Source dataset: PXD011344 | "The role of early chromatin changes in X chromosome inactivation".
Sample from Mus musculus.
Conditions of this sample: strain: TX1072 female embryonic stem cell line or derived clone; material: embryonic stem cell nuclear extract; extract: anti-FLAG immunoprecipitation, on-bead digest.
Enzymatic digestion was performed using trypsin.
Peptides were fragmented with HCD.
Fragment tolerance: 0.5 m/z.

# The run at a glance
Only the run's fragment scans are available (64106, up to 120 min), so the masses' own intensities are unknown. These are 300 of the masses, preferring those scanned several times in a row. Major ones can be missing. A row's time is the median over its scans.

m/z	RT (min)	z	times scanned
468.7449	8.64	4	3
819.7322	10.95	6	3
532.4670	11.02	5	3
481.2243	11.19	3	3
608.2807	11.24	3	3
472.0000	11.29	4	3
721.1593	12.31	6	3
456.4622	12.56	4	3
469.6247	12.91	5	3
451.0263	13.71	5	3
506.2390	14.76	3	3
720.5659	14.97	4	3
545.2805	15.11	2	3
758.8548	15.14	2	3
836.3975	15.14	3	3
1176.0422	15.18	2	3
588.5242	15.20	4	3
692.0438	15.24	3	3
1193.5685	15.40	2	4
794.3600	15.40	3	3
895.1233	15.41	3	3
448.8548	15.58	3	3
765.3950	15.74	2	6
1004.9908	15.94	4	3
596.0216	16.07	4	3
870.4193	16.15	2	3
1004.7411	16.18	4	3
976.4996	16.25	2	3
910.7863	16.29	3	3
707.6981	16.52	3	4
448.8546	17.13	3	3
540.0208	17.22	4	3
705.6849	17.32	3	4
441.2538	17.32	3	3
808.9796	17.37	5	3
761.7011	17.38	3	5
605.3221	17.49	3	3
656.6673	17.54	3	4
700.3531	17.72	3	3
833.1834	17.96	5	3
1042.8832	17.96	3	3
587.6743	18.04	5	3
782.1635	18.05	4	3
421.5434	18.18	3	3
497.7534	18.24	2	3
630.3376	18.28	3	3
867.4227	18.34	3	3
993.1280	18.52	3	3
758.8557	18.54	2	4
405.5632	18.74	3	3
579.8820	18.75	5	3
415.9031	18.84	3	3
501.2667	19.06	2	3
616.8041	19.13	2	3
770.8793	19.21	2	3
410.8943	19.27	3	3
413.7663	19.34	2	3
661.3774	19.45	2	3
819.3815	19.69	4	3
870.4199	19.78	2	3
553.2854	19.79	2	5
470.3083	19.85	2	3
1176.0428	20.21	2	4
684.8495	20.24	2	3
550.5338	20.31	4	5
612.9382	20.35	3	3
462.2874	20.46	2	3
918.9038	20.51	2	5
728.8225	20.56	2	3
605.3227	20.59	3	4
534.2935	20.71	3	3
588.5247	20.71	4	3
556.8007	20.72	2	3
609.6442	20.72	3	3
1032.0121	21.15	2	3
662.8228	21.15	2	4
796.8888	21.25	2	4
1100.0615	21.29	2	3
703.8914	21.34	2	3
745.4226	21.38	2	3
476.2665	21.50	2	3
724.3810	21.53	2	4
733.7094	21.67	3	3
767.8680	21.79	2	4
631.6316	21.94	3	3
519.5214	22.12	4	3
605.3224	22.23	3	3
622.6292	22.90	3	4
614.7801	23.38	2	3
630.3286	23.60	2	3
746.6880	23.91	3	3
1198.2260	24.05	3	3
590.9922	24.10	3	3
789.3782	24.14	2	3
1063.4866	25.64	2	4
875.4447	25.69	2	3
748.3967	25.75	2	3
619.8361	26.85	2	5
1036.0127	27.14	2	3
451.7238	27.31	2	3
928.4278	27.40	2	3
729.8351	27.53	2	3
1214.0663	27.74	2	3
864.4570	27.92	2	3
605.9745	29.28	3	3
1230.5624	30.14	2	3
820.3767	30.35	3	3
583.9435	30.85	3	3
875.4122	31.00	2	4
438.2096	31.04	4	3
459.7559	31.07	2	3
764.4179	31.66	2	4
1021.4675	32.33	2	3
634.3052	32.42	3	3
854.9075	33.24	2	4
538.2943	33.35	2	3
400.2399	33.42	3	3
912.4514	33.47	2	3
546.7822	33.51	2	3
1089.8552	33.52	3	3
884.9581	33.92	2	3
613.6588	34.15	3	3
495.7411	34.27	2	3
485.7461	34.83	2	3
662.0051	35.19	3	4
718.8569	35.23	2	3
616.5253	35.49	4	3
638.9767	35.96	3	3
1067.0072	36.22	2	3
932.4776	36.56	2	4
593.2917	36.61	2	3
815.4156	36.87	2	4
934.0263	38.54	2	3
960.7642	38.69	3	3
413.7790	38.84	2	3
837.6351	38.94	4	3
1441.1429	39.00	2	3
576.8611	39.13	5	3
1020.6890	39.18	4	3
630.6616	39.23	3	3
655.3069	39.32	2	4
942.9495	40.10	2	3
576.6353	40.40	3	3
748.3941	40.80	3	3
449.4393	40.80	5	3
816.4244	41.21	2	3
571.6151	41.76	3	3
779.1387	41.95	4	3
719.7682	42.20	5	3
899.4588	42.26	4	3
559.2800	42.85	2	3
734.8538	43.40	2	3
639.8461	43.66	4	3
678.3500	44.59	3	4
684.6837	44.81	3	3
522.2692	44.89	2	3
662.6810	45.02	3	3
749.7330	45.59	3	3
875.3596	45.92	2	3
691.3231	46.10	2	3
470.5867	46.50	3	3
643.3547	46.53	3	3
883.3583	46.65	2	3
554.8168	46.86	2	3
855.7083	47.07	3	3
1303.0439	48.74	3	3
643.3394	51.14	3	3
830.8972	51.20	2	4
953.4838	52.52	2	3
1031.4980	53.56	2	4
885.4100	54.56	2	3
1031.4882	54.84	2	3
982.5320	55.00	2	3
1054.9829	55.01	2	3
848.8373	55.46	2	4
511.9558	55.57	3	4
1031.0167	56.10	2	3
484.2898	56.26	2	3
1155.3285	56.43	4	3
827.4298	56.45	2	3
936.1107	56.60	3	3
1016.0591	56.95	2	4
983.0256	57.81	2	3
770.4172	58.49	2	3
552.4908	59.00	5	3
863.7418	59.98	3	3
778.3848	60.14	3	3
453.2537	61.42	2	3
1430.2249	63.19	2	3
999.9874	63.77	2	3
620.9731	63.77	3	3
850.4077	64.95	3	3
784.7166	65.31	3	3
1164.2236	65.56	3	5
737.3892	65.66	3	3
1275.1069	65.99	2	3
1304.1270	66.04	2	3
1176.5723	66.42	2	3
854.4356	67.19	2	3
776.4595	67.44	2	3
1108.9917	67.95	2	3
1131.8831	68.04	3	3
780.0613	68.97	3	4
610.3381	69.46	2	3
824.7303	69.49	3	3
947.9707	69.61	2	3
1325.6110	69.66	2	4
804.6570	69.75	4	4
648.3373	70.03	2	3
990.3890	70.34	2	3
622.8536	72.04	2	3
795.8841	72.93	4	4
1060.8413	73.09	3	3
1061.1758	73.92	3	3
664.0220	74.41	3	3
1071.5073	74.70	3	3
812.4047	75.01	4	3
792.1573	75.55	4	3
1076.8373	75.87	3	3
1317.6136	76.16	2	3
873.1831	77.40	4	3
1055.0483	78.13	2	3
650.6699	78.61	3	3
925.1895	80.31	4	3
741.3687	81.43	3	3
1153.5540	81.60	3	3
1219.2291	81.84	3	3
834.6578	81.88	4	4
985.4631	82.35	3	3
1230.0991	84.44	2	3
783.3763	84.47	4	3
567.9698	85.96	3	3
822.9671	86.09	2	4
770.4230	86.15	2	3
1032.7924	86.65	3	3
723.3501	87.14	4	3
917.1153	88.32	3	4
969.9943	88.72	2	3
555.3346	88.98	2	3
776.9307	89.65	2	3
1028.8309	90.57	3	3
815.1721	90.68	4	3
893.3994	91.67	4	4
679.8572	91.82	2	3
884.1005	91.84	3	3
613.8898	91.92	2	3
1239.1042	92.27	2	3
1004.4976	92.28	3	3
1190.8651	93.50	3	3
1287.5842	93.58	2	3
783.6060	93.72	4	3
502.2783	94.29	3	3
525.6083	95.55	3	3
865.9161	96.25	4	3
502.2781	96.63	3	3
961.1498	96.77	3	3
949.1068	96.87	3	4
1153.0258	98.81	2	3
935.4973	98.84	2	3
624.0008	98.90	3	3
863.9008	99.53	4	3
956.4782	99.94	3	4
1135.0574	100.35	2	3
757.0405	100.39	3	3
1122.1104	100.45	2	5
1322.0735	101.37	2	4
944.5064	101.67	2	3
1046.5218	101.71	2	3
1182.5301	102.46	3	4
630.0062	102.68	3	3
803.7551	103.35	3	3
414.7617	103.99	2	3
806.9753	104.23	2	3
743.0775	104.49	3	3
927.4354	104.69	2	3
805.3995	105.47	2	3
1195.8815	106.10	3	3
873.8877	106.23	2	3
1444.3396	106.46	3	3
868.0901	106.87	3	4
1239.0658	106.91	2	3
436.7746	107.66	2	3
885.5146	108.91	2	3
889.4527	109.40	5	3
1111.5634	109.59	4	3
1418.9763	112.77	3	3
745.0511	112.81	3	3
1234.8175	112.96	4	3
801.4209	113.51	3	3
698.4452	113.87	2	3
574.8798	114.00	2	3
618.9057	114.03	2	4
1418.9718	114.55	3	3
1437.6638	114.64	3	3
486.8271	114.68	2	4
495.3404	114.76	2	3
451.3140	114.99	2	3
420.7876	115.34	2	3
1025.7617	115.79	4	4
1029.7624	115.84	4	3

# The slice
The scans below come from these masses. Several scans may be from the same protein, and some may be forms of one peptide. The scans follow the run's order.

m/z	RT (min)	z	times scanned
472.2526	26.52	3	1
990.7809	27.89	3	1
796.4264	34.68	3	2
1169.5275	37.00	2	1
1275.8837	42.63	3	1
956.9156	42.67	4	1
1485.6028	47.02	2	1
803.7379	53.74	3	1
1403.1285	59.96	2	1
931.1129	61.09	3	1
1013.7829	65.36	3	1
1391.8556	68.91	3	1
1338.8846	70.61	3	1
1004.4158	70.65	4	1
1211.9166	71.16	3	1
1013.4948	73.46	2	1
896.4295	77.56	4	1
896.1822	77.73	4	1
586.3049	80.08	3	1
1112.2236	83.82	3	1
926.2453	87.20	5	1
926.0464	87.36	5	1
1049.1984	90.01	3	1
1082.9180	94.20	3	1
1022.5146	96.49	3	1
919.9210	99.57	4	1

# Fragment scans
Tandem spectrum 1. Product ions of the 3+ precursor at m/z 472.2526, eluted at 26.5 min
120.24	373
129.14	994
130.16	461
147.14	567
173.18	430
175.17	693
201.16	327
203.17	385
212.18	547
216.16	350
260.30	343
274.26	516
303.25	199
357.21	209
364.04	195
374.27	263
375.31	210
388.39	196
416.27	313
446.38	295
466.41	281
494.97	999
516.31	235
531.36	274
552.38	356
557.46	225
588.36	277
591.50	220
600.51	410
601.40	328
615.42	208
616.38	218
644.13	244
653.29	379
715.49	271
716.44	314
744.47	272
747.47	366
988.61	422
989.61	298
Assignments: 175.17 -> y1 +R | 388.39 -> y3 +VN | 516.31 -> y4 +K | 615.42 -> y5 +V | 744.47 -> y6 +E | 446.38 -> y7++ +F | 988.61 -> y8 +P | 494.97 -> y8++ | 600.51 -> y10++ +PN | 216.16 -> b2 +TN | 364.04 -> y6-H2O++ | 591.50 -> y10-H2O++ | 466.41 -> p-H2O+++ | 120.24 -> F immonium | 989.61 -> y8 13C
Plausible peptides:
1. TNPNPFEVKVNR: 0.99
Protein: Nucleolar protein 14 (Nop14, Q8R3N1)

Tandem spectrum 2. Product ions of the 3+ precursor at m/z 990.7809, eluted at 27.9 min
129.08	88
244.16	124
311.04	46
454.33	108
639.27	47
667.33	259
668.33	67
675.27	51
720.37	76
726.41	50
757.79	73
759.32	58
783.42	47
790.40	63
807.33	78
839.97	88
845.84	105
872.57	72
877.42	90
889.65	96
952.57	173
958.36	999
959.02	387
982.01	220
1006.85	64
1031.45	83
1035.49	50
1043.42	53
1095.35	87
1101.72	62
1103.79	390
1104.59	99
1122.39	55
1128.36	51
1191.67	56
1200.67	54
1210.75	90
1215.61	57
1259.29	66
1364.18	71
Assignments: 244.16 -> y2 +PK | 454.33 -> y4 +PL | 639.27 -> y6 +NA | 1200.67 -> y11 | 889.65 -> y16++ | 1006.85 -> y18++ +YA | 1103.79 -> y20++ +PP | 1122.39 -> b8 | 757.79 -> b12++ | 839.97 -> b21+++ | 129.08 -> y1-H2O | 667.33 -> b5-H3PO4 | 783.42 -> b20-H3PO4+++ | 807.33 -> b21-H3PO4+++ | 1095.35 -> b9-H3PO4 or y20-NH3++ | 958.36 -> p-H3PO4+++ | 668.33 -> b5-H3PO4 13C
Plausible peptides:
1. YRDYS[Phospho]PPYAPSHQQYSSSHNAPLPK: 0.70
Protein: Zinc finger CCCH domain-containing protein 4 (Zc3h4, Q6ZPZ3), if the peptide is right

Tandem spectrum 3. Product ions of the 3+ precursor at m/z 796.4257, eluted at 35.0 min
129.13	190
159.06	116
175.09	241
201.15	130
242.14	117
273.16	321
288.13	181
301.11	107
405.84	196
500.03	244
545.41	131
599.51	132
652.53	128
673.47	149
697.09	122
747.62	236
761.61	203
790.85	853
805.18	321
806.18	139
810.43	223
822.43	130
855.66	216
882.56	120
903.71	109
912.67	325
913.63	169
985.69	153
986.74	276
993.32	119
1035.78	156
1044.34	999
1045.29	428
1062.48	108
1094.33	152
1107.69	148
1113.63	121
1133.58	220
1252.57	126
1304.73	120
Assignments: 175.09 -> y1 +R | 545.41 -> y4 +ELK | 673.47 -> y5 +K | 810.43 -> y6 +H | 405.84 -> y6++ | 500.03 -> y8++ +ST | 1113.63 -> y9 +D | 1044.34 -> y17++ | 301.11 -> b2 +NW | 273.16 -> a2 | 986.74 -> b16++ or y16-H2O++ | 790.85 -> p-H2O+++ | 159.06 -> W immonium
Plausible peptides:
1. NWPSRPYLFLDSTHKELKR: 0.90
Protein: Unconventional myosin-Ib (Myo1b, P46735)

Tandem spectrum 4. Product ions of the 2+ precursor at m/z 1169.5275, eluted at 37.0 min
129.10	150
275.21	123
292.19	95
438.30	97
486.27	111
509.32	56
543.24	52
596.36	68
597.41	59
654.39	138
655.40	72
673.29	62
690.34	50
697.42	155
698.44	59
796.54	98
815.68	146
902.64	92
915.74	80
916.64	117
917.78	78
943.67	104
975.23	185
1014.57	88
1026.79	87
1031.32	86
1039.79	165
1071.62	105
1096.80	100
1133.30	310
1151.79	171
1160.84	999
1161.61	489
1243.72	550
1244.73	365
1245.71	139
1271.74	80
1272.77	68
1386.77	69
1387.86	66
Assignments: 275.21 -> y2 +KK | 438.30 -> y3 +Y | 509.32 -> y4 +A | 596.36 -> y5 +S | 697.42 -> y6 +T | 796.54 -> y7 +V | 943.67 -> y8 +F | 1014.57 -> y9 +A | 1271.74 -> y11 +KE | 1386.77 -> y12 +D | 975.23 -> y17++ | 1039.79 -> y18++ +E | 690.34 -> b6 | 129.10 -> y1-H2O | 486.27 -> b4-H2O | 543.24 -> b5-H2O | 673.29 -> b6-NH3 | 1160.84 -> p-H2O++ | 698.44 -> y6 13C | 1272.77 -> y11 13C | 1387.86 -> y12 13C
Plausible peptides:
1. EMENGEFDDKEAFVTSAYKK: 0.99
Protein: Nuclear speckle splicing regulatory protein 1 (Nsrp1, Q5NCR9)

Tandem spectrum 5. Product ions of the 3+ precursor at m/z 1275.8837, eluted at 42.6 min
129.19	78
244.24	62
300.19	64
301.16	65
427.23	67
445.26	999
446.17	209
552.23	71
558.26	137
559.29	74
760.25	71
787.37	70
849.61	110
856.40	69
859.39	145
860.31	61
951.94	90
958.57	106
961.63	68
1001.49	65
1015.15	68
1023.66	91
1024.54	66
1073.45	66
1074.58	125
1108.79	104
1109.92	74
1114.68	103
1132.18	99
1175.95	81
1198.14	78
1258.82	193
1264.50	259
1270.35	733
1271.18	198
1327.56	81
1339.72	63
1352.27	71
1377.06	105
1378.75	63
Assignments: 445.26 -> y4 | 558.26 -> y5 +I | 958.57 -> y9 | 1073.45 -> y10 +D | 1108.79 -> y20++ | 1175.95 -> y33+++ | 301.16 -> b3 +NGE | 1074.58 -> b21++ | 1132.18 -> b22++ +D | 1327.56 -> b25++ +MME | 1377.06 -> b26++ +V | 129.19 -> y1-H2O | 244.24 -> y2-NH3 | 427.23 -> y4-H2O | 1015.15 -> b20-H2O++ | 446.17 -> y4 13C
Plausible peptides:
1. NGENTAN[Deamidated]GEENGAHTIANNHTDMMEVDGDVEIPSNK: 0.20
2. NGENTANGEEN[Deamidated]GAHTIANNHTDMMEVDGDVEIPSNK: 0.20
3. NGENTANGEENGAHTIANNHTDMMEVDGDVEIPSNK with an M+1 precursor: 0.20
4. NGENTANGEENGAHTIAN[Deamidated]NHTDMMEVDGDVEIPSNK: 0.10
Protein: F-box-like/WD repeat-containing protein TBL1XR1 (Tbl1xr1, Q8BHJ5), if the peptide is right

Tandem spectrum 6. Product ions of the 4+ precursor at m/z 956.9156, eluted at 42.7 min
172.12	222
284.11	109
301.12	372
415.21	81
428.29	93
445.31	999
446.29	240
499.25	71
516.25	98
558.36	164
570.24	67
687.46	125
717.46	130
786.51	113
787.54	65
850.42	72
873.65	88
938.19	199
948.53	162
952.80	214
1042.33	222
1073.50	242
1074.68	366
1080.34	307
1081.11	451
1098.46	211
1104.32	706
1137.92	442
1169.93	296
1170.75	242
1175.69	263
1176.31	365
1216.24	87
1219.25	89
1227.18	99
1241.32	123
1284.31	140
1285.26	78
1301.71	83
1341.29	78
Assignments: 445.31 -> y4 | 558.36 -> y5 +I | 687.46 -> y6 +E | 786.51 -> y7 +V | 1301.71 -> y12 | 1284.31 -> y23++ | 1042.33 -> y29+++ | 1080.34 -> y30+++ +N | 1137.92 -> y32+++ +TA | 1175.69 -> y33+++ +N | 172.12 -> b2 +NG | 301.12 -> b3 +E | 415.21 -> b4 +N | 516.25 -> b5 +T | 1227.18 -> b35+++ | 428.29 -> y4-NH3 | 284.11 -> b3-NH3 | 499.25 -> b5-NH3 | 570.24 -> b6-NH3 | 952.80 -> p-H2O++++ | 446.29 -> y4 13C | 787.54 -> y7 13C
Plausible peptides:
1. NGENTANGEENGAHTIANNHTDMMEVDGDVEIPSNK: 0.90
Protein: F-box-like/WD repeat-containing protein TBL1XR1 (Tbl1xr1, Q8BHJ5)

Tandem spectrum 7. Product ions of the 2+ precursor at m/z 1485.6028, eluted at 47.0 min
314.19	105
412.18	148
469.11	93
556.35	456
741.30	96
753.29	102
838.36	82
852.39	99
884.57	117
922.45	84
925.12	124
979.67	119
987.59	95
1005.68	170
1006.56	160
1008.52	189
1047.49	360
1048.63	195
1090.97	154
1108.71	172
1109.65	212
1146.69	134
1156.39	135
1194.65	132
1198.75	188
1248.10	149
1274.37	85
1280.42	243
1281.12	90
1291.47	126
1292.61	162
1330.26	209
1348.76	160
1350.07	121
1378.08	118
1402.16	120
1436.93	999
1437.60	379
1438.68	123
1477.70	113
Assignments: 412.18 -> y4 | 469.11 -> y5 +G | 556.35 -> y6 +S | 884.57 -> y9 +GRD | 1047.49 -> y10 +Y | 1291.47 -> y12 +ED | 1477.70 -> y14 +AD | 314.19 -> b3 +VVD | 1090.97 -> y20-H3PO4++ | 1280.42 -> b11-H3PO4 | 1436.93 -> p-H3PO4++ | 1048.63 -> y10 13C
Plausible peptides:
1. VVDYSQFQES[Phospho]DDADEDYGRDSGPPAK: 0.50
2. VVDYS[Phospho]QFQESDDADEDYGRDSGPPAK: 0.20
3. VVDY[Phospho]SQFQESDDADEDYGRDSGPPAK: 0.15
Same sequence; the site is what is uncertain.
Protein: Nuclear ubiquitous casein and cyclin-dependent kinase substrate 1 (Nucks1, Q80XU3)

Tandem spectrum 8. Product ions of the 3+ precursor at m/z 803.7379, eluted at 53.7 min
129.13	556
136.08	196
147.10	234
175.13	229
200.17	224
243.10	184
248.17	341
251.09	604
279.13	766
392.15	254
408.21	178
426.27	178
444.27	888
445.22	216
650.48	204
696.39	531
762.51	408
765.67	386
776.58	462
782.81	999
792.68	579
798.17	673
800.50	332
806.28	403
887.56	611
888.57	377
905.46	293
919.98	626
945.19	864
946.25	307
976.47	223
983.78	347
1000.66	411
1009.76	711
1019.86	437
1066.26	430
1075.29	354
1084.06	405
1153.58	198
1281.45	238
Assignments: 147.10 -> y1 +K | 248.17 -> y2 +T | 444.27 -> y4 +PV | 800.50 -> y8 | 887.56 -> y9 +S | 1000.66 -> y10 +L | 945.19 -> y18++ | 1009.76 -> y19++ +E | 1066.26 -> y20++ +L | 765.67 -> y21+++ +Y | 279.13 -> b2 +DY | 392.15 -> b3 +L | 1281.45 -> b11 | 983.78 -> b18++ | 129.13 -> y1-H2O | 426.27 -> y4-H2O | 251.09 -> a2 | 136.08 -> Y immonium | 445.22 -> y4 13C | 888.57 -> y9 13C
Plausible peptides:
1. DYLEGCGREEEKLSSGIVPVTK: 0.90
Protein: Phostensin (Ppp1r18, Q8BQ30)

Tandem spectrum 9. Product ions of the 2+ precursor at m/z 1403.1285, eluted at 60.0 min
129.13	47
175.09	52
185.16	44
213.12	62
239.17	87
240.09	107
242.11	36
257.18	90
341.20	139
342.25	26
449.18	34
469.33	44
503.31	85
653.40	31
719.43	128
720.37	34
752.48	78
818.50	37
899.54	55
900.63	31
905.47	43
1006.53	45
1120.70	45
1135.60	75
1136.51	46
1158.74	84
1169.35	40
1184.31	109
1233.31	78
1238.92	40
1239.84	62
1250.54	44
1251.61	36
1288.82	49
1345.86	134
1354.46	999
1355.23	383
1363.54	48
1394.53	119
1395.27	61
Assignments: 175.09 -> y1 +R | 503.31 -> y4 +SLQ | 719.43 -> y6 +SE | 818.50 -> y7 +V | 905.47 -> y8 +S | 1006.53 -> y9 +T | 1135.60 -> y10 +E | 1250.54 -> y11 +D | 1120.70 -> y20++ | 1233.31 -> y22++ +KP | 213.12 -> b2 +VL | 341.20 -> b3 +Q | 469.33 -> b4 +K | 653.40 -> b6 +PS | 752.48 -> b7 +V | 899.54 -> b8 +F | 1158.74 -> b11 +GSD | 1184.31 -> y22-H3PO4++ | 185.16 -> a2 | 1354.46 -> p-H3PO4++ | 720.37 -> y6 13C | 900.63 -> b8 13C | 1136.51 -> y10 13C | 1251.61 -> y11 13C
Plausible peptides:
1. VLQKPSVFGSDS[Phospho]DDDETSVSESLQR: 0.80
2. VLQKPSVFGS[Phospho]DSDDDETSVSESLQR: 0.15
Same sequence; the site is what is uncertain.
Protein: Nuclear speckle splicing regulatory protein 1 (Nsrp1, Q5NCR9)

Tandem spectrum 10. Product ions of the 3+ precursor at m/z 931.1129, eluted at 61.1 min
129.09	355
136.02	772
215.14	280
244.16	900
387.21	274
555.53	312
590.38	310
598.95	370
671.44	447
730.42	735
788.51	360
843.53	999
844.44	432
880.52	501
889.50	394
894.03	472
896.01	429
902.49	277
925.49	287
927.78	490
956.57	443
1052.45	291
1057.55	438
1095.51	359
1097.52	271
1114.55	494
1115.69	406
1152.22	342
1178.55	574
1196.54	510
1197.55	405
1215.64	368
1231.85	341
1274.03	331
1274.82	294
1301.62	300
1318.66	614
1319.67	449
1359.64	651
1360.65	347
Assignments: 1318.66 -> y11 | 788.51 -> y14++ +EAG | 730.42 -> b6 | 843.53 -> b7 +L | 1215.64 -> b11 | 129.09 -> y1-H2O | 215.14 -> a2 | 844.44 -> b7 13C | 1319.67 -> y11 13C
Plausible peptides:
1. ELLDKMLADDAEAGAEDEKEVEELK with an M+1 precursor: 0.40
Protein: Zinc finger CCCH domain-containing protein 4 (Zc3h4, Q6ZPZ3), if the peptide is right

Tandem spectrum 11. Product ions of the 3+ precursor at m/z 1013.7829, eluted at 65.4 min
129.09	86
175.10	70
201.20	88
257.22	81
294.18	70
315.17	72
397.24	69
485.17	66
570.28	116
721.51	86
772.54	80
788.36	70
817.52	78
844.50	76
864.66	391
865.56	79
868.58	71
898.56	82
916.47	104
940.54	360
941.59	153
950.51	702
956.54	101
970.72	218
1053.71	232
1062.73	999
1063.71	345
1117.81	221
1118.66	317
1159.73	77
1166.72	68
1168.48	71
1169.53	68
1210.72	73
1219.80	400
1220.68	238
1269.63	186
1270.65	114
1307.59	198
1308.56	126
Assignments: no assignments
Plausible peptides: not identified

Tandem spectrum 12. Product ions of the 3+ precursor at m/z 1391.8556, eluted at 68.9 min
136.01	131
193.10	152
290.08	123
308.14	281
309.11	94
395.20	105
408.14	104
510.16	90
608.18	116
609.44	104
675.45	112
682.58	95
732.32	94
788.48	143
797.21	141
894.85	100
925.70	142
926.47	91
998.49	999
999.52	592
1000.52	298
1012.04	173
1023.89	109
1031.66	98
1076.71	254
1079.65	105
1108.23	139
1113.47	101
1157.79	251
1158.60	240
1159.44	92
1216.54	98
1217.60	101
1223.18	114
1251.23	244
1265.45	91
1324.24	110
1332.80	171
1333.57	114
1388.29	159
Assignments: 395.20 -> y3 +FTK | 510.16 -> y4 +D | 788.48 -> y6 +YD | 1217.60 -> y10 | 609.44 -> y10++ | 732.32 -> y12++ +DM | 1012.04 -> y17++ | 1076.71 -> y18++ +E | 1157.79 -> y19++ +Y | 1251.23 -> y21++ +GE | 1332.80 -> y22++ +Y | 308.14 -> b3 +GYS | 608.18 -> y5-NH3 | 290.08 -> b3-H2O | 193.10 -> a2 | 136.01 -> Y immonium
Plausible peptides:
1. GYSMYEDYENEQYGEYEGDEEEDMGKEDYDDFTK with an M+1 precursor: 0.85
Protein: Zinc finger CCCH domain-containing protein 4 (Zc3h4, Q6ZPZ3)

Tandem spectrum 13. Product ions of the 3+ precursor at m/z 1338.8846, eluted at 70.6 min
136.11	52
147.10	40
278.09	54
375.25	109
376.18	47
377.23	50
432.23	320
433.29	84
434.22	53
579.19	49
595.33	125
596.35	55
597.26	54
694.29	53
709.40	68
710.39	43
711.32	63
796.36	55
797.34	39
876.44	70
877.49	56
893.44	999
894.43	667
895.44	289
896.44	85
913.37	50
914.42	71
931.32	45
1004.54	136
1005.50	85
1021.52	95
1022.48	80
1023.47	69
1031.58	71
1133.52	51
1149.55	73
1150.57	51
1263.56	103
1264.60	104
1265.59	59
Assignments: 147.10 -> y1 +K | 278.09 -> y2 +M | 375.25 -> y3 +P | 432.23 -> y4 +G | 595.33 -> y5 +Y | 709.40 -> y6 +N | 796.36 -> y7 +S | 893.44 -> y8 +P | 1021.52 -> y9 +Q | 1149.55 -> y10 +Q | 1263.56 -> y11 +N | 377.23 -> b4 | 434.22 -> b5 +G | 597.26 -> b6 +Y | 711.32 -> b7 +N | 931.32 -> b9 +GY | 876.44 -> y8-NH3 | 1004.54 -> y9-NH3 | 579.19 -> b6-H2O | 694.29 -> b7-NH3 | 913.37 -> b9-H2O | 914.42 -> b9-NH3 | 136.11 -> Y immonium | 433.29 -> y4 13C | 596.35 -> y5 13C | 894.43 -> y8 13C | 1005.50 -> y9-NH3 13C | 1150.57 -> y10 13C
Plausible peptides:
1. GFGDGYNGYGGGPGGNYGSGSYNDFGNYNQQPSNYGPMK: 0.90
Protein: a variant or close relative of Heterogeneous nuclear ribonucleoproteins A2/B1 (Hnrnpa2b1, O88569)

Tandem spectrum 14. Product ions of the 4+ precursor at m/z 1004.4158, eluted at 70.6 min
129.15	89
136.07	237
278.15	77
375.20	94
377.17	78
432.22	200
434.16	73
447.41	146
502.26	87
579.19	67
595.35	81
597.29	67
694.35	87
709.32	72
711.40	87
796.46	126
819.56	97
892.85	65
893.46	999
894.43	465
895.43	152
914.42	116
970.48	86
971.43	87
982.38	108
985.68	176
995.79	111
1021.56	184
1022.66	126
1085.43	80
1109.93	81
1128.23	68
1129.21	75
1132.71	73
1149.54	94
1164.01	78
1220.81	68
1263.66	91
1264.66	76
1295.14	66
Same neutral mass as scan 13, at another charge and at about the same time. Shared peaks include scan 13's y4, y5, y6, y7, y8, y9, y10 and y11.
Assignments: 278.15 -> y2 +MK | 375.20 -> y3 +P | 432.22 -> y4 +G | 595.35 -> y5 +Y | 709.32 -> y6 +N | 796.46 -> y7 +S | 893.46 -> y8 +P | 447.41 -> y8++ | 1021.56 -> y9 +Q | 1149.54 -> y10 +Q | 1263.66 -> y11 +N | 377.17 -> b4 | 434.16 -> b5 +G | 597.29 -> b6 +Y | 711.40 -> b7 +N | 129.15 -> y1-H2O | 579.19 -> b6-H2O | 694.35 -> b7-NH3 | 914.42 -> b9-NH3 | 970.48 -> b10-H2O | 971.43 -> b10-NH3 | 1085.43 -> b12-NH3 | 136.07 -> Y immonium | 894.43 -> y8 13C | 1022.66 -> y9 13C | 1264.66 -> y11 13C
Plausible peptides:
1. GFGDGYNGYGGGPGGNYGSGSYNDFGNYNQQPSNYGPMK: 0.90
Protein: a variant or close relative of Heterogeneous nuclear ribonucleoproteins A2/B1 (Hnrnpa2b1, O88569)

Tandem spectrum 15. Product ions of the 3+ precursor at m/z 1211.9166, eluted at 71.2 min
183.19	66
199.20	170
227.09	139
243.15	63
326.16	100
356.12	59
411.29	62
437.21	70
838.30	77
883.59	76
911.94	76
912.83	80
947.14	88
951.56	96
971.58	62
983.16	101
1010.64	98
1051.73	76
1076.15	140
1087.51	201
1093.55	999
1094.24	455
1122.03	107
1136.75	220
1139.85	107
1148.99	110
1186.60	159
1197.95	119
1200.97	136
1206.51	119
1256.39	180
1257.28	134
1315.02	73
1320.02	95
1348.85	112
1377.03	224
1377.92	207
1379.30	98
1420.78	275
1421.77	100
Assignments: 243.15 -> y4++ | 1010.64 -> y10 | 883.59 -> y18++ | 911.94 -> y19++ +G | 983.16 -> y21++ +AA | 1076.15 -> y23++ +GE | 1197.95 -> y25++ +DE | 1320.02 -> y27++ +DE | 1348.85 -> y28++ +G | 1377.03 -> y29++ +G | 1420.78 -> y30++ +S | 1093.55 -> y34+++ | 1136.75 -> y35+++ +E | 227.09 -> b2 +LL | 356.12 -> b3 +E | 199.20 -> a2
Plausible peptides:
1. LLEPLDLSGGDEDEGEAAGGPRGDN[Deamidated]ASPSPSGTPLVR: 0.70
Protein: Superkiller complex protein 2 (Skic2, Q6NZR5), if the peptide is right

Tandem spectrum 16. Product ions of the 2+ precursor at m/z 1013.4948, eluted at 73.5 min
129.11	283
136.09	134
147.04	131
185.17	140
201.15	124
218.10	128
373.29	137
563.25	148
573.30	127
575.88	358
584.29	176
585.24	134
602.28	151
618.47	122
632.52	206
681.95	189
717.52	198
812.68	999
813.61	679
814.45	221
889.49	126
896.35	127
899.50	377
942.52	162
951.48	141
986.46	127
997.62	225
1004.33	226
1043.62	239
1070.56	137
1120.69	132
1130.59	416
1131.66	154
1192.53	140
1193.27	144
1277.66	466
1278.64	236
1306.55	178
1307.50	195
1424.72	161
Assignments: 373.29 -> y3 +PTR | 573.30 -> y5 +VT | 899.50 -> y9 | 986.46 -> y10 +S | 1043.62 -> y11 +G | 1130.59 -> y12 +S | 1277.66 -> y13 +F | 1424.72 -> y14 +F | 602.28 -> b5 | 896.35 -> b7 +FF | 584.29 -> b5-H2O | 1004.33 -> p-H2O++ | 1131.66 -> y12 13C | 1278.64 -> y13 13C
Plausible peptides:
1. ENMNLFFSGSPAGTVTPTR: 0.90
Protein: Rho GTPase-activating protein 19 (Arhgap19, Q8BRH3)

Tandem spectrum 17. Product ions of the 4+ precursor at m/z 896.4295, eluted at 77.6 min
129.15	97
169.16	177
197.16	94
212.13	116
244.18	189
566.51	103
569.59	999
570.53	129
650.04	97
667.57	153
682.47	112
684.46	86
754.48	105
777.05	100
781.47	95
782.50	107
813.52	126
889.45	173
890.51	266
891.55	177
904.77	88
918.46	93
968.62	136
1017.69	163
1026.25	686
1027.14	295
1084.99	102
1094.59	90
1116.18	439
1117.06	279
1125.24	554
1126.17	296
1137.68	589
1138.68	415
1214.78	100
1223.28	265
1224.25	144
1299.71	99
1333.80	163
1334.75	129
Assignments: 244.18 -> y2 +PK | 684.46 -> y6 | 813.52 -> y7 +E | 1137.68 -> y10 +PNI | 569.59 -> y10++ | 1333.80 -> y12 +PV | 781.47 -> b13++ | 904.77 -> b15++ +DM | 1026.25 -> b17++ +ED | 1125.24 -> b19++ +PT | 129.15 -> y1-H2O | 1017.69 -> b17-H2O++ | 1214.78 -> b21-H2O++ | 667.57 -> y12++ or y6-NH3 | 1138.68 -> y10 13C | 1334.75 -> y12 13C
Plausible peptides:
1. SQ[Deamidated]KEEDEQEDLTKDMEDPTPVPNIEEVVLPK: 0.35
2. SQKEEDEQ[Deamidated]EDLTKDMEDPTPVPNIEEVVLPK: 0.25
3. SQKEEDEQEDLTKDMEDPTPVPNIEEVVLPK with an M+1 precursor: 0.20
4. SQKEEDEQEDLTKDMEDPTPVPN[Deamidated]IEEVVLPK: 0.05
Protein: SWI/SNF complex subunit SMARCC1 (Smarcc1, P97496)

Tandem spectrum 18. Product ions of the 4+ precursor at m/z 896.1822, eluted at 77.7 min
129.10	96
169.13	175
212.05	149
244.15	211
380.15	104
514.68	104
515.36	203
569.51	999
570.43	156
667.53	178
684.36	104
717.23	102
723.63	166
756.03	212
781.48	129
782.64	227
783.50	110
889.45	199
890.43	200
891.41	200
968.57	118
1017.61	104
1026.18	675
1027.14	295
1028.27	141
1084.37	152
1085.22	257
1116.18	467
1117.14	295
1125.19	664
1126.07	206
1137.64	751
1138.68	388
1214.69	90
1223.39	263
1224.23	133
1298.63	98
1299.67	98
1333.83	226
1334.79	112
Assignments: 244.15 -> y2 +PK | 684.36 -> y6 | 1137.64 -> y10 | 569.51 -> y10++ | 1333.83 -> y12 +PV | 717.23 -> b6 | 968.57 -> b16++ | 1026.18 -> b17++ +D | 1125.19 -> b19++ +PT | 1223.39 -> b21++ +PV | 129.10 -> y1-H2O | 1116.18 -> b19-H2O++ | 667.53 -> y12++ or y6-NH3 | 1138.68 -> y10 13C | 1334.79 -> y12 13C
Plausible peptides:
1. SQKEEDEQEDLTKDMEDPTPVPNIEEVVLPK: 0.90
Protein: SWI/SNF complex subunit SMARCC1 (Smarcc1, P97496)

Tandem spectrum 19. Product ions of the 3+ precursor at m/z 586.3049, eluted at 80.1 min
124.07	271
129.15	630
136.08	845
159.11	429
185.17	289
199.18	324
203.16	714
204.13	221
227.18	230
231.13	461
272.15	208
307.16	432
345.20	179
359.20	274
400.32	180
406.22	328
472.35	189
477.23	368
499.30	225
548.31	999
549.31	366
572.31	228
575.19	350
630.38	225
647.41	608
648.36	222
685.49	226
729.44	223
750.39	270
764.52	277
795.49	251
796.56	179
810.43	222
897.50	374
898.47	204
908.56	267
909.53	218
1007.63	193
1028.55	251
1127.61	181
Assignments: 204.13 -> y2 +GK | 307.16 -> y3 +C | 406.22 -> y4 +V | 477.23 -> y5 +A | 548.31 -> y6 +A | 647.41 -> y7 +V | 810.43 -> y8 +Y | 897.50 -> y9 +S | 1028.55 -> y10 +M | 1127.61 -> y11 +V | 231.13 -> b2 +TE | 630.38 -> b6 | 729.44 -> b7 +V | 129.15 -> y1-H2O | 499.30 -> b5-H2O | 203.16 -> a2 | 136.08 -> Y immonium | 549.31 -> y6 13C | 648.36 -> y7 13C | 898.47 -> y9 13C
Plausible peptides:
1. TEASKLVMSYVAAVCGK: 0.99
Protein: Unconventional myosin-Ib (Myo1b, P46735) (or a close relative)

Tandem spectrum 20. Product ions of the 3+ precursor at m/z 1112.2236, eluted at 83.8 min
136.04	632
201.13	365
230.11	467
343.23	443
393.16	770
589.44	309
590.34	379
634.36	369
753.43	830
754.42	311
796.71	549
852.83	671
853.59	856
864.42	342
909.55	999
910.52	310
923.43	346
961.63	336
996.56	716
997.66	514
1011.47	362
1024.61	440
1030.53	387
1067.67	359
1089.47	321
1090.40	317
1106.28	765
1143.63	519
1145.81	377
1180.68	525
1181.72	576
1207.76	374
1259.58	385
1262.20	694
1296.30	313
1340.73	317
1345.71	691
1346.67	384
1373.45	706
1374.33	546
Assignments: 343.23 -> y3 +PAR | 864.42 -> y8 | 1011.47 -> y9 +F | 1373.45 -> y24++ | 589.44 -> b5 | 796.71 -> b14++ | 852.83 -> b15++ +L | 909.55 -> b16++ +L | 1030.53 -> b27+++ or y27+++ | 1106.28 -> p-H2O+++ | 136.04 -> Y immonium
Plausible peptides:
1. MLQTDPTARPTIHELLNDEFFTSGYIPAR with an M+1 precursor: 0.45
2. MLQTDPTARPTIHELLN[Deamidated]DEFFTSGYIPAR: 0.25
3. MLQ[Deamidated]TDPTARPTIHELLNDEFFTSGYIPAR: 0.10
Protein: Serine/threonine-protein kinase PLK1 (Plk1, Q07832), if the peptide is right

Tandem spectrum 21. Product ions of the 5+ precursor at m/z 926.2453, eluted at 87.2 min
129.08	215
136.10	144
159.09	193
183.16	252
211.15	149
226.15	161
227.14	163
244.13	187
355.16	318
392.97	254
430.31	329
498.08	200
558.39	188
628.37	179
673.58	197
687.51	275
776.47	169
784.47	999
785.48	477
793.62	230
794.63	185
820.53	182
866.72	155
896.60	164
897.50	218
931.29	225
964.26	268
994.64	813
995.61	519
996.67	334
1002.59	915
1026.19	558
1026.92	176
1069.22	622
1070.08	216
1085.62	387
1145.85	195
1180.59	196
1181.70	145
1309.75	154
Assignments: 430.31 -> y3 +PWK | 558.39 -> y4 +K | 784.47 -> y6 +PE | 392.97 -> y6++ | 897.50 -> y7 +I | 994.64 -> y8 +P | 498.08 -> y8++ | 1180.59 -> y10 +DA | 1309.75 -> y11 +E | 776.47 -> y13++ +EI | 1145.85 -> y20++ | 1085.62 -> y28+++ | 244.13 -> b2 +DK | 820.53 -> b7 | 793.62 -> b13++ | 1002.59 -> b25+++ | 1026.19 -> b26+++ +A | 1069.22 -> b27+++ +E | 129.08 -> y1-H2O | 226.15 -> b2-H2O | 227.14 -> b2-NH3 | 355.16 -> b3-NH3 | 687.51 -> y5 or b11++ | 136.10 -> Y immonium | 159.09 -> W immonium | 785.48 -> y6 13C | 995.61 -> y8 13C | 1181.70 -> y10 13C
Plausible peptides:
1. DKQVLVHWGFYPDSYDTWVHSNDVDAEIEDAPIPEKPWK with an M+1 precursor: 0.85
Protein: SWI/SNF complex subunit SMARCC1 (Smarcc1, P97496)

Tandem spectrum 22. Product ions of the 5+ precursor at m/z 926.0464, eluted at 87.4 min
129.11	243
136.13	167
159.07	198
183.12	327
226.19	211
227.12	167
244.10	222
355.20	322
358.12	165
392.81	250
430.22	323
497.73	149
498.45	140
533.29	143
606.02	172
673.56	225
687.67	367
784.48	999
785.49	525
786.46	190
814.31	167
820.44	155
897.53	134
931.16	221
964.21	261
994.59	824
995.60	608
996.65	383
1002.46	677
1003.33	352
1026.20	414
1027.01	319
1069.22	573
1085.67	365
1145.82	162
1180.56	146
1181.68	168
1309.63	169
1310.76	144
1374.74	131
Assignments: 430.22 -> y3 +PWK | 784.48 -> y6 +PEK | 392.81 -> y6++ | 897.53 -> y7 +I | 994.59 -> y8 +P | 497.73 -> y8++ | 533.29 -> y9++ +A | 1180.56 -> y10 +D | 1309.63 -> y11 +E | 1145.82 -> y20++ | 244.10 -> b2 +DK | 820.44 -> b7 | 606.02 -> b10++ +WGF | 687.67 -> b11++ +Y | 1002.46 -> b25+++ | 1069.22 -> b27+++ +AE | 129.11 -> y1-H2O | 226.19 -> b2-H2O | 355.20 -> b3-NH3 | 931.16 -> y24+++ or b23+++ | 1026.20 -> b26+++ or b17++ | 136.13 -> Y immonium | 159.07 -> W immonium | 785.49 -> y6 13C | 995.60 -> y8 13C | 1310.76 -> y11 13C
Plausible peptides:
1. DKQVLVHWGFYPDSYDTWVHSNDVDAEIEDAPIPEKPWK: 0.90
Protein: SWI/SNF complex subunit SMARCC1 (Smarcc1, P97496)

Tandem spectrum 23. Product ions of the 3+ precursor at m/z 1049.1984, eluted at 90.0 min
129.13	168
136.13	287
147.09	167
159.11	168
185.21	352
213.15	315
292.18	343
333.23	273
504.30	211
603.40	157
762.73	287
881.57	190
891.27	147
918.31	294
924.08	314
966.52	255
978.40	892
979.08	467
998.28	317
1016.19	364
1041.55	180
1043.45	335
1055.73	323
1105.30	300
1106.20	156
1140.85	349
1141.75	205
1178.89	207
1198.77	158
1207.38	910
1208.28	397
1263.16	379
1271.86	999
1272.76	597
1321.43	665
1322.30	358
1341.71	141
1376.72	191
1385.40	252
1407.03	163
Assignments: 147.09 -> y1 +K | 333.23 -> y2 +W | 978.40 -> y8 | 762.73 -> y12++ | 998.28 -> y16++ | 1055.73 -> y17++ +D | 1105.30 -> y18++ +V | 1178.89 -> y19++ +F | 1207.38 -> y20++ +G | 1271.86 -> y21++ +E | 1321.43 -> y22++ +V | 881.57 -> y22+++ | 1385.40 -> y23++ +Q | 924.08 -> y23+++ | 1016.19 -> y25+++ +LY | 213.15 -> b2 +VL | 504.30 -> b4 +YQ | 603.40 -> b5 +V | 1407.03 -> b24++ | 129.13 -> y1-H2O | 185.21 -> a2 | 918.31 -> b8-H2O or y23-NH3+++ | 136.13 -> Y immonium | 159.11 -> W immonium
Plausible peptides:
1. VLYQVEGFVDKNNDLLYRDLSQAMWK with an M+1 precursor: 0.55
2. VLYQVEGFVDKN[Deamidated]NDLLYRDLSQAMWK: 0.10
3. VLYQVEGFVDKNN[Deamidated]DLLYRDLSQAMWK: 0.10
4. VLYQVEGFVDKNNDLLYRDLSQ[Deamidated]AMWK: 0.05
Protein: Unconventional myosin-Ib (Myo1b, P46735)

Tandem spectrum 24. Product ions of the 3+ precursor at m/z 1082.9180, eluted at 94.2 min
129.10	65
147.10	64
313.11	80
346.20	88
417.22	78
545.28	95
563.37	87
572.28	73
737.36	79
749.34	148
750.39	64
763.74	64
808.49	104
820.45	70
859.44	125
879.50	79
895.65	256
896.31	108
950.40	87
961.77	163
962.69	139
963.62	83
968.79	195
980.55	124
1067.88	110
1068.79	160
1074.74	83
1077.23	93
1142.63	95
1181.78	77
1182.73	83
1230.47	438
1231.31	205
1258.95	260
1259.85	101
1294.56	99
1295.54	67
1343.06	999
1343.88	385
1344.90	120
Assignments: 1142.63 -> y11 | 572.28 -> y11++ | 749.34 -> y14++ +LQL | 968.79 -> y18++ | 1181.78 -> y22++ | 1230.47 -> y23++ +P | 820.45 -> y23+++ | 1258.95 -> y24++ +G | 1343.06 -> y26++ +PA | 895.65 -> y26+++ | 313.11 -> b3 +LAQ | 563.37 -> b5 +SY | 545.28 -> b5-H2O | 1294.56 -> y25++ or b13-NH3 | 1077.23 -> p-H2O+++
Plausible peptides:
1. LAQSYPAGPPTLDPINDLQLKDVAVVEGGLR: 0.90
Protein: Superkiller complex protein 2 (Skic2, Q6NZR5)

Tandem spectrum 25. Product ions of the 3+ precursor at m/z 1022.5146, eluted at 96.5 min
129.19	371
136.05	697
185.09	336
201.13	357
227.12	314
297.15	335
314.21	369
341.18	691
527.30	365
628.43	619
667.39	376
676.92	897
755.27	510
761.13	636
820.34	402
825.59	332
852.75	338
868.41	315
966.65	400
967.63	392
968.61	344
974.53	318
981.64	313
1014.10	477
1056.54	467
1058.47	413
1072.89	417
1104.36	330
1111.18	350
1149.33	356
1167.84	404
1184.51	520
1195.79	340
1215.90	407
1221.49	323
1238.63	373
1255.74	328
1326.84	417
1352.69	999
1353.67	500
Assignments: 755.27 -> y6 | 868.41 -> y7 +I | 1056.54 -> y9 +TS | 1184.51 -> y10 +Q | 1255.74 -> y11 +A | 628.43 -> y11++ | 1352.69 -> y12 +P | 676.92 -> y12++ | 761.13 -> y14++ +PA | 201.13 -> b2 +SL | 314.21 -> b3 +L | 527.30 -> b5 +NV | 1221.49 -> b22++ | 136.05 -> Y immonium | 1353.67 -> y12 13C
Plausible peptides:
1. SLLNVYDQQLQQDPAPAQTSIMSYLNK: 0.90
Protein: Coiled-coil domain-containing protein 14 (Ccdc14, Q8K2J4)

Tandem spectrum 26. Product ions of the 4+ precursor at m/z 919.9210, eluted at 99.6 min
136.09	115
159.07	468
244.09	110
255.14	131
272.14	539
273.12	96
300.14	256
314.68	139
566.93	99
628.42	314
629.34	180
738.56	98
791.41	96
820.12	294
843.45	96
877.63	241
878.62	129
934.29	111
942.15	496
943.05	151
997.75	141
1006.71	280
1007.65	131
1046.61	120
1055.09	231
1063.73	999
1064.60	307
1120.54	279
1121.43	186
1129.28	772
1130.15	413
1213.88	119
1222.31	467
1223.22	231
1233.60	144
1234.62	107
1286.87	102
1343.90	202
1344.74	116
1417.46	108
Assignments: 566.93 -> y9++ | 738.56 -> y12++ +EVD | 820.12 -> y13++ +Y | 877.63 -> y14++ +D | 942.15 -> y15++ +E | 628.42 -> y15+++ | 1006.71 -> y16++ +E | 1063.73 -> y17++ +N[Deamidated] | 1129.28 -> y18++ +M | 1222.31 -> y19++ +W | 1286.87 -> y20++ +E | 1343.90 -> y21++ +N | 1417.46 -> y22++ +F | 300.14 -> b2 +WI | 843.45 -> b7 | 1233.60 -> b10 +FNE | 997.75 -> y16-H2O++ | 1055.09 -> y17-H2O++ | 272.14 -> a2 | 1120.54 -> y18-H2O++ or y27-H2O+++ | 136.09 -> Y immonium | 159.07 -> W immonium | 1234.62 -> b10 13C
Plausible peptides:
1. WILDTDVFNEWMN[Deamidated]EEDYEVDENRKPVSFR: 0.40
2. WILDTDVFN[Deamidated]EWMNEEDYEVDENRKPVSFR: 0.30
3. WILDTDVFNEWMNEEDYEVDENRKPVSFR with an M+1 precursor: 0.10
4. WILDTDVFNEWMNEEDYEVDEN[Deamidated]RKPVSFR: 0.05
Protein: SWI/SNF complex subunit SMARCC1 (Smarcc1, P97496)

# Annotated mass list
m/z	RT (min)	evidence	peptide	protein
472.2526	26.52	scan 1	TNPNPFEVKVNR	Nop14
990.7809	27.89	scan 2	YRDYS[Phospho]PPYAPSHQQYSSSHNAPLPK (uncertain)	Zc3h4, if the peptide is right
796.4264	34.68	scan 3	NWPSRPYLFLDSTHKELKR	Myo1b
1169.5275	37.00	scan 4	EMENGEFDDKEAFVTSAYKK	Nsrp1
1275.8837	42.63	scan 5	NGENTAN[Deamidated]GEENGAHTIANNHTDMMEVDGDVEIPSNK (only a guess)	Tbl1xr1, if the peptide is right
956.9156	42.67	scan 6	NGENTANGEENGAHTIANNHTDMMEVDGDVEIPSNK	Tbl1xr1
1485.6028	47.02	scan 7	VVDYSQFQES[Phospho]DDADEDYGRDSGPPAK (site uncertain)	Nucks1
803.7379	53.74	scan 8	DYLEGCGREEEKLSSGIVPVTK	Ppp1r18
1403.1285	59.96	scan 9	VLQKPSVFGSDS[Phospho]DDDETSVSESLQR (site uncertain)	Nsrp1
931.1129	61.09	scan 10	ELLDKMLADDAEAGAEDEKEVEELK with an M+1 precursor (only a guess)	Zc3h4, if the peptide is right
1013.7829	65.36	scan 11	unknown	-
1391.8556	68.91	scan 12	GYSMYEDYENEQYGEYEGDEEEDMGKEDYDDFTK with an M+1 precursor	Zc3h4
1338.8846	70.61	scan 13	GFGDGYNGYGGGPGGNYGSGSYNDFGNYNQQPSNYGPMK	a variant or close relative of Hnrnpa2b1
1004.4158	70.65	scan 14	GFGDGYNGYGGGPGGNYGSGSYNDFGNYNQQPSNYGPMK	a variant or close relative of Hnrnpa2b1
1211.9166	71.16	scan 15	LLEPLDLSGGDEDEGEAAGGPRGDN[Deamidated]ASPSPSGTPLVR (uncertain)	Skic2, if the peptide is right
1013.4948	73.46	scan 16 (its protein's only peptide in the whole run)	ENMNLFFSGSPAGTVTPTR	Arhgap19 (rests on one peptide)
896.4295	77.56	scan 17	SQ[Deamidated]KEEDEQEDLTKDMEDPTPVPNIEEVVLPK (modification uncertain)	Smarcc1
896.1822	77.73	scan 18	SQKEEDEQEDLTKDMEDPTPVPNIEEVVLPK	Smarcc1
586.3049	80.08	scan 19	TEASKLVMSYVAAVCGK	Myo1b (or a close relative)
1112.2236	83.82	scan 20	MLQTDPTARPTIHELLNDEFFTSGYIPAR with an M+1 precursor (only a guess)	Plk1, if the peptide is right
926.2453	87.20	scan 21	DKQVLVHWGFYPDSYDTWVHSNDVDAEIEDAPIPEKPWK with an M+1 precursor	Smarcc1
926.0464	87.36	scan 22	DKQVLVHWGFYPDSYDTWVHSNDVDAEIEDAPIPEKPWK	Smarcc1
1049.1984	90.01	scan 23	VLYQVEGFVDKNNDLLYRDLSQAMWK with an M+1 precursor (modification uncertain)	Myo1b
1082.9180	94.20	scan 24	LAQSYPAGPPTLDPINDLQLKDVAVVEGGLR	Skic2
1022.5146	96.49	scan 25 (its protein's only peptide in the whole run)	SLLNVYDQQLQQDPAPAQTSIMSYLNK	Ccdc14 (rests on one peptide)
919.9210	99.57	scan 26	WILDTDVFNEWMN[Deamidated]EEDYEVDENRKPVSFR (modification uncertain)	Smarcc1

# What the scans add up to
- Scans 3, 19 and 23: 3 peptides of Unconventional myosin-Ib (Myo1b, P46735). These scans cover residues 115-131, 519-544 and 869-887 of its 1107 residues. 1 of the peptides could also come from a close relative.
- Scans 4 and 9: 2 peptides of Nuclear speckle splicing regulatory protein 1 (Nsrp1, Q5NCR9). These scans cover residues 22-46 and 130-149 of its 542 residues.
- Scans 17, 18, 21, 22 and 26: 3 peptides of SWI/SNF complex subunit SMARCC1 (Smarcc1, P97496). These scans cover residues 225-263, 268-296 and 356-386 of its 1104 residues.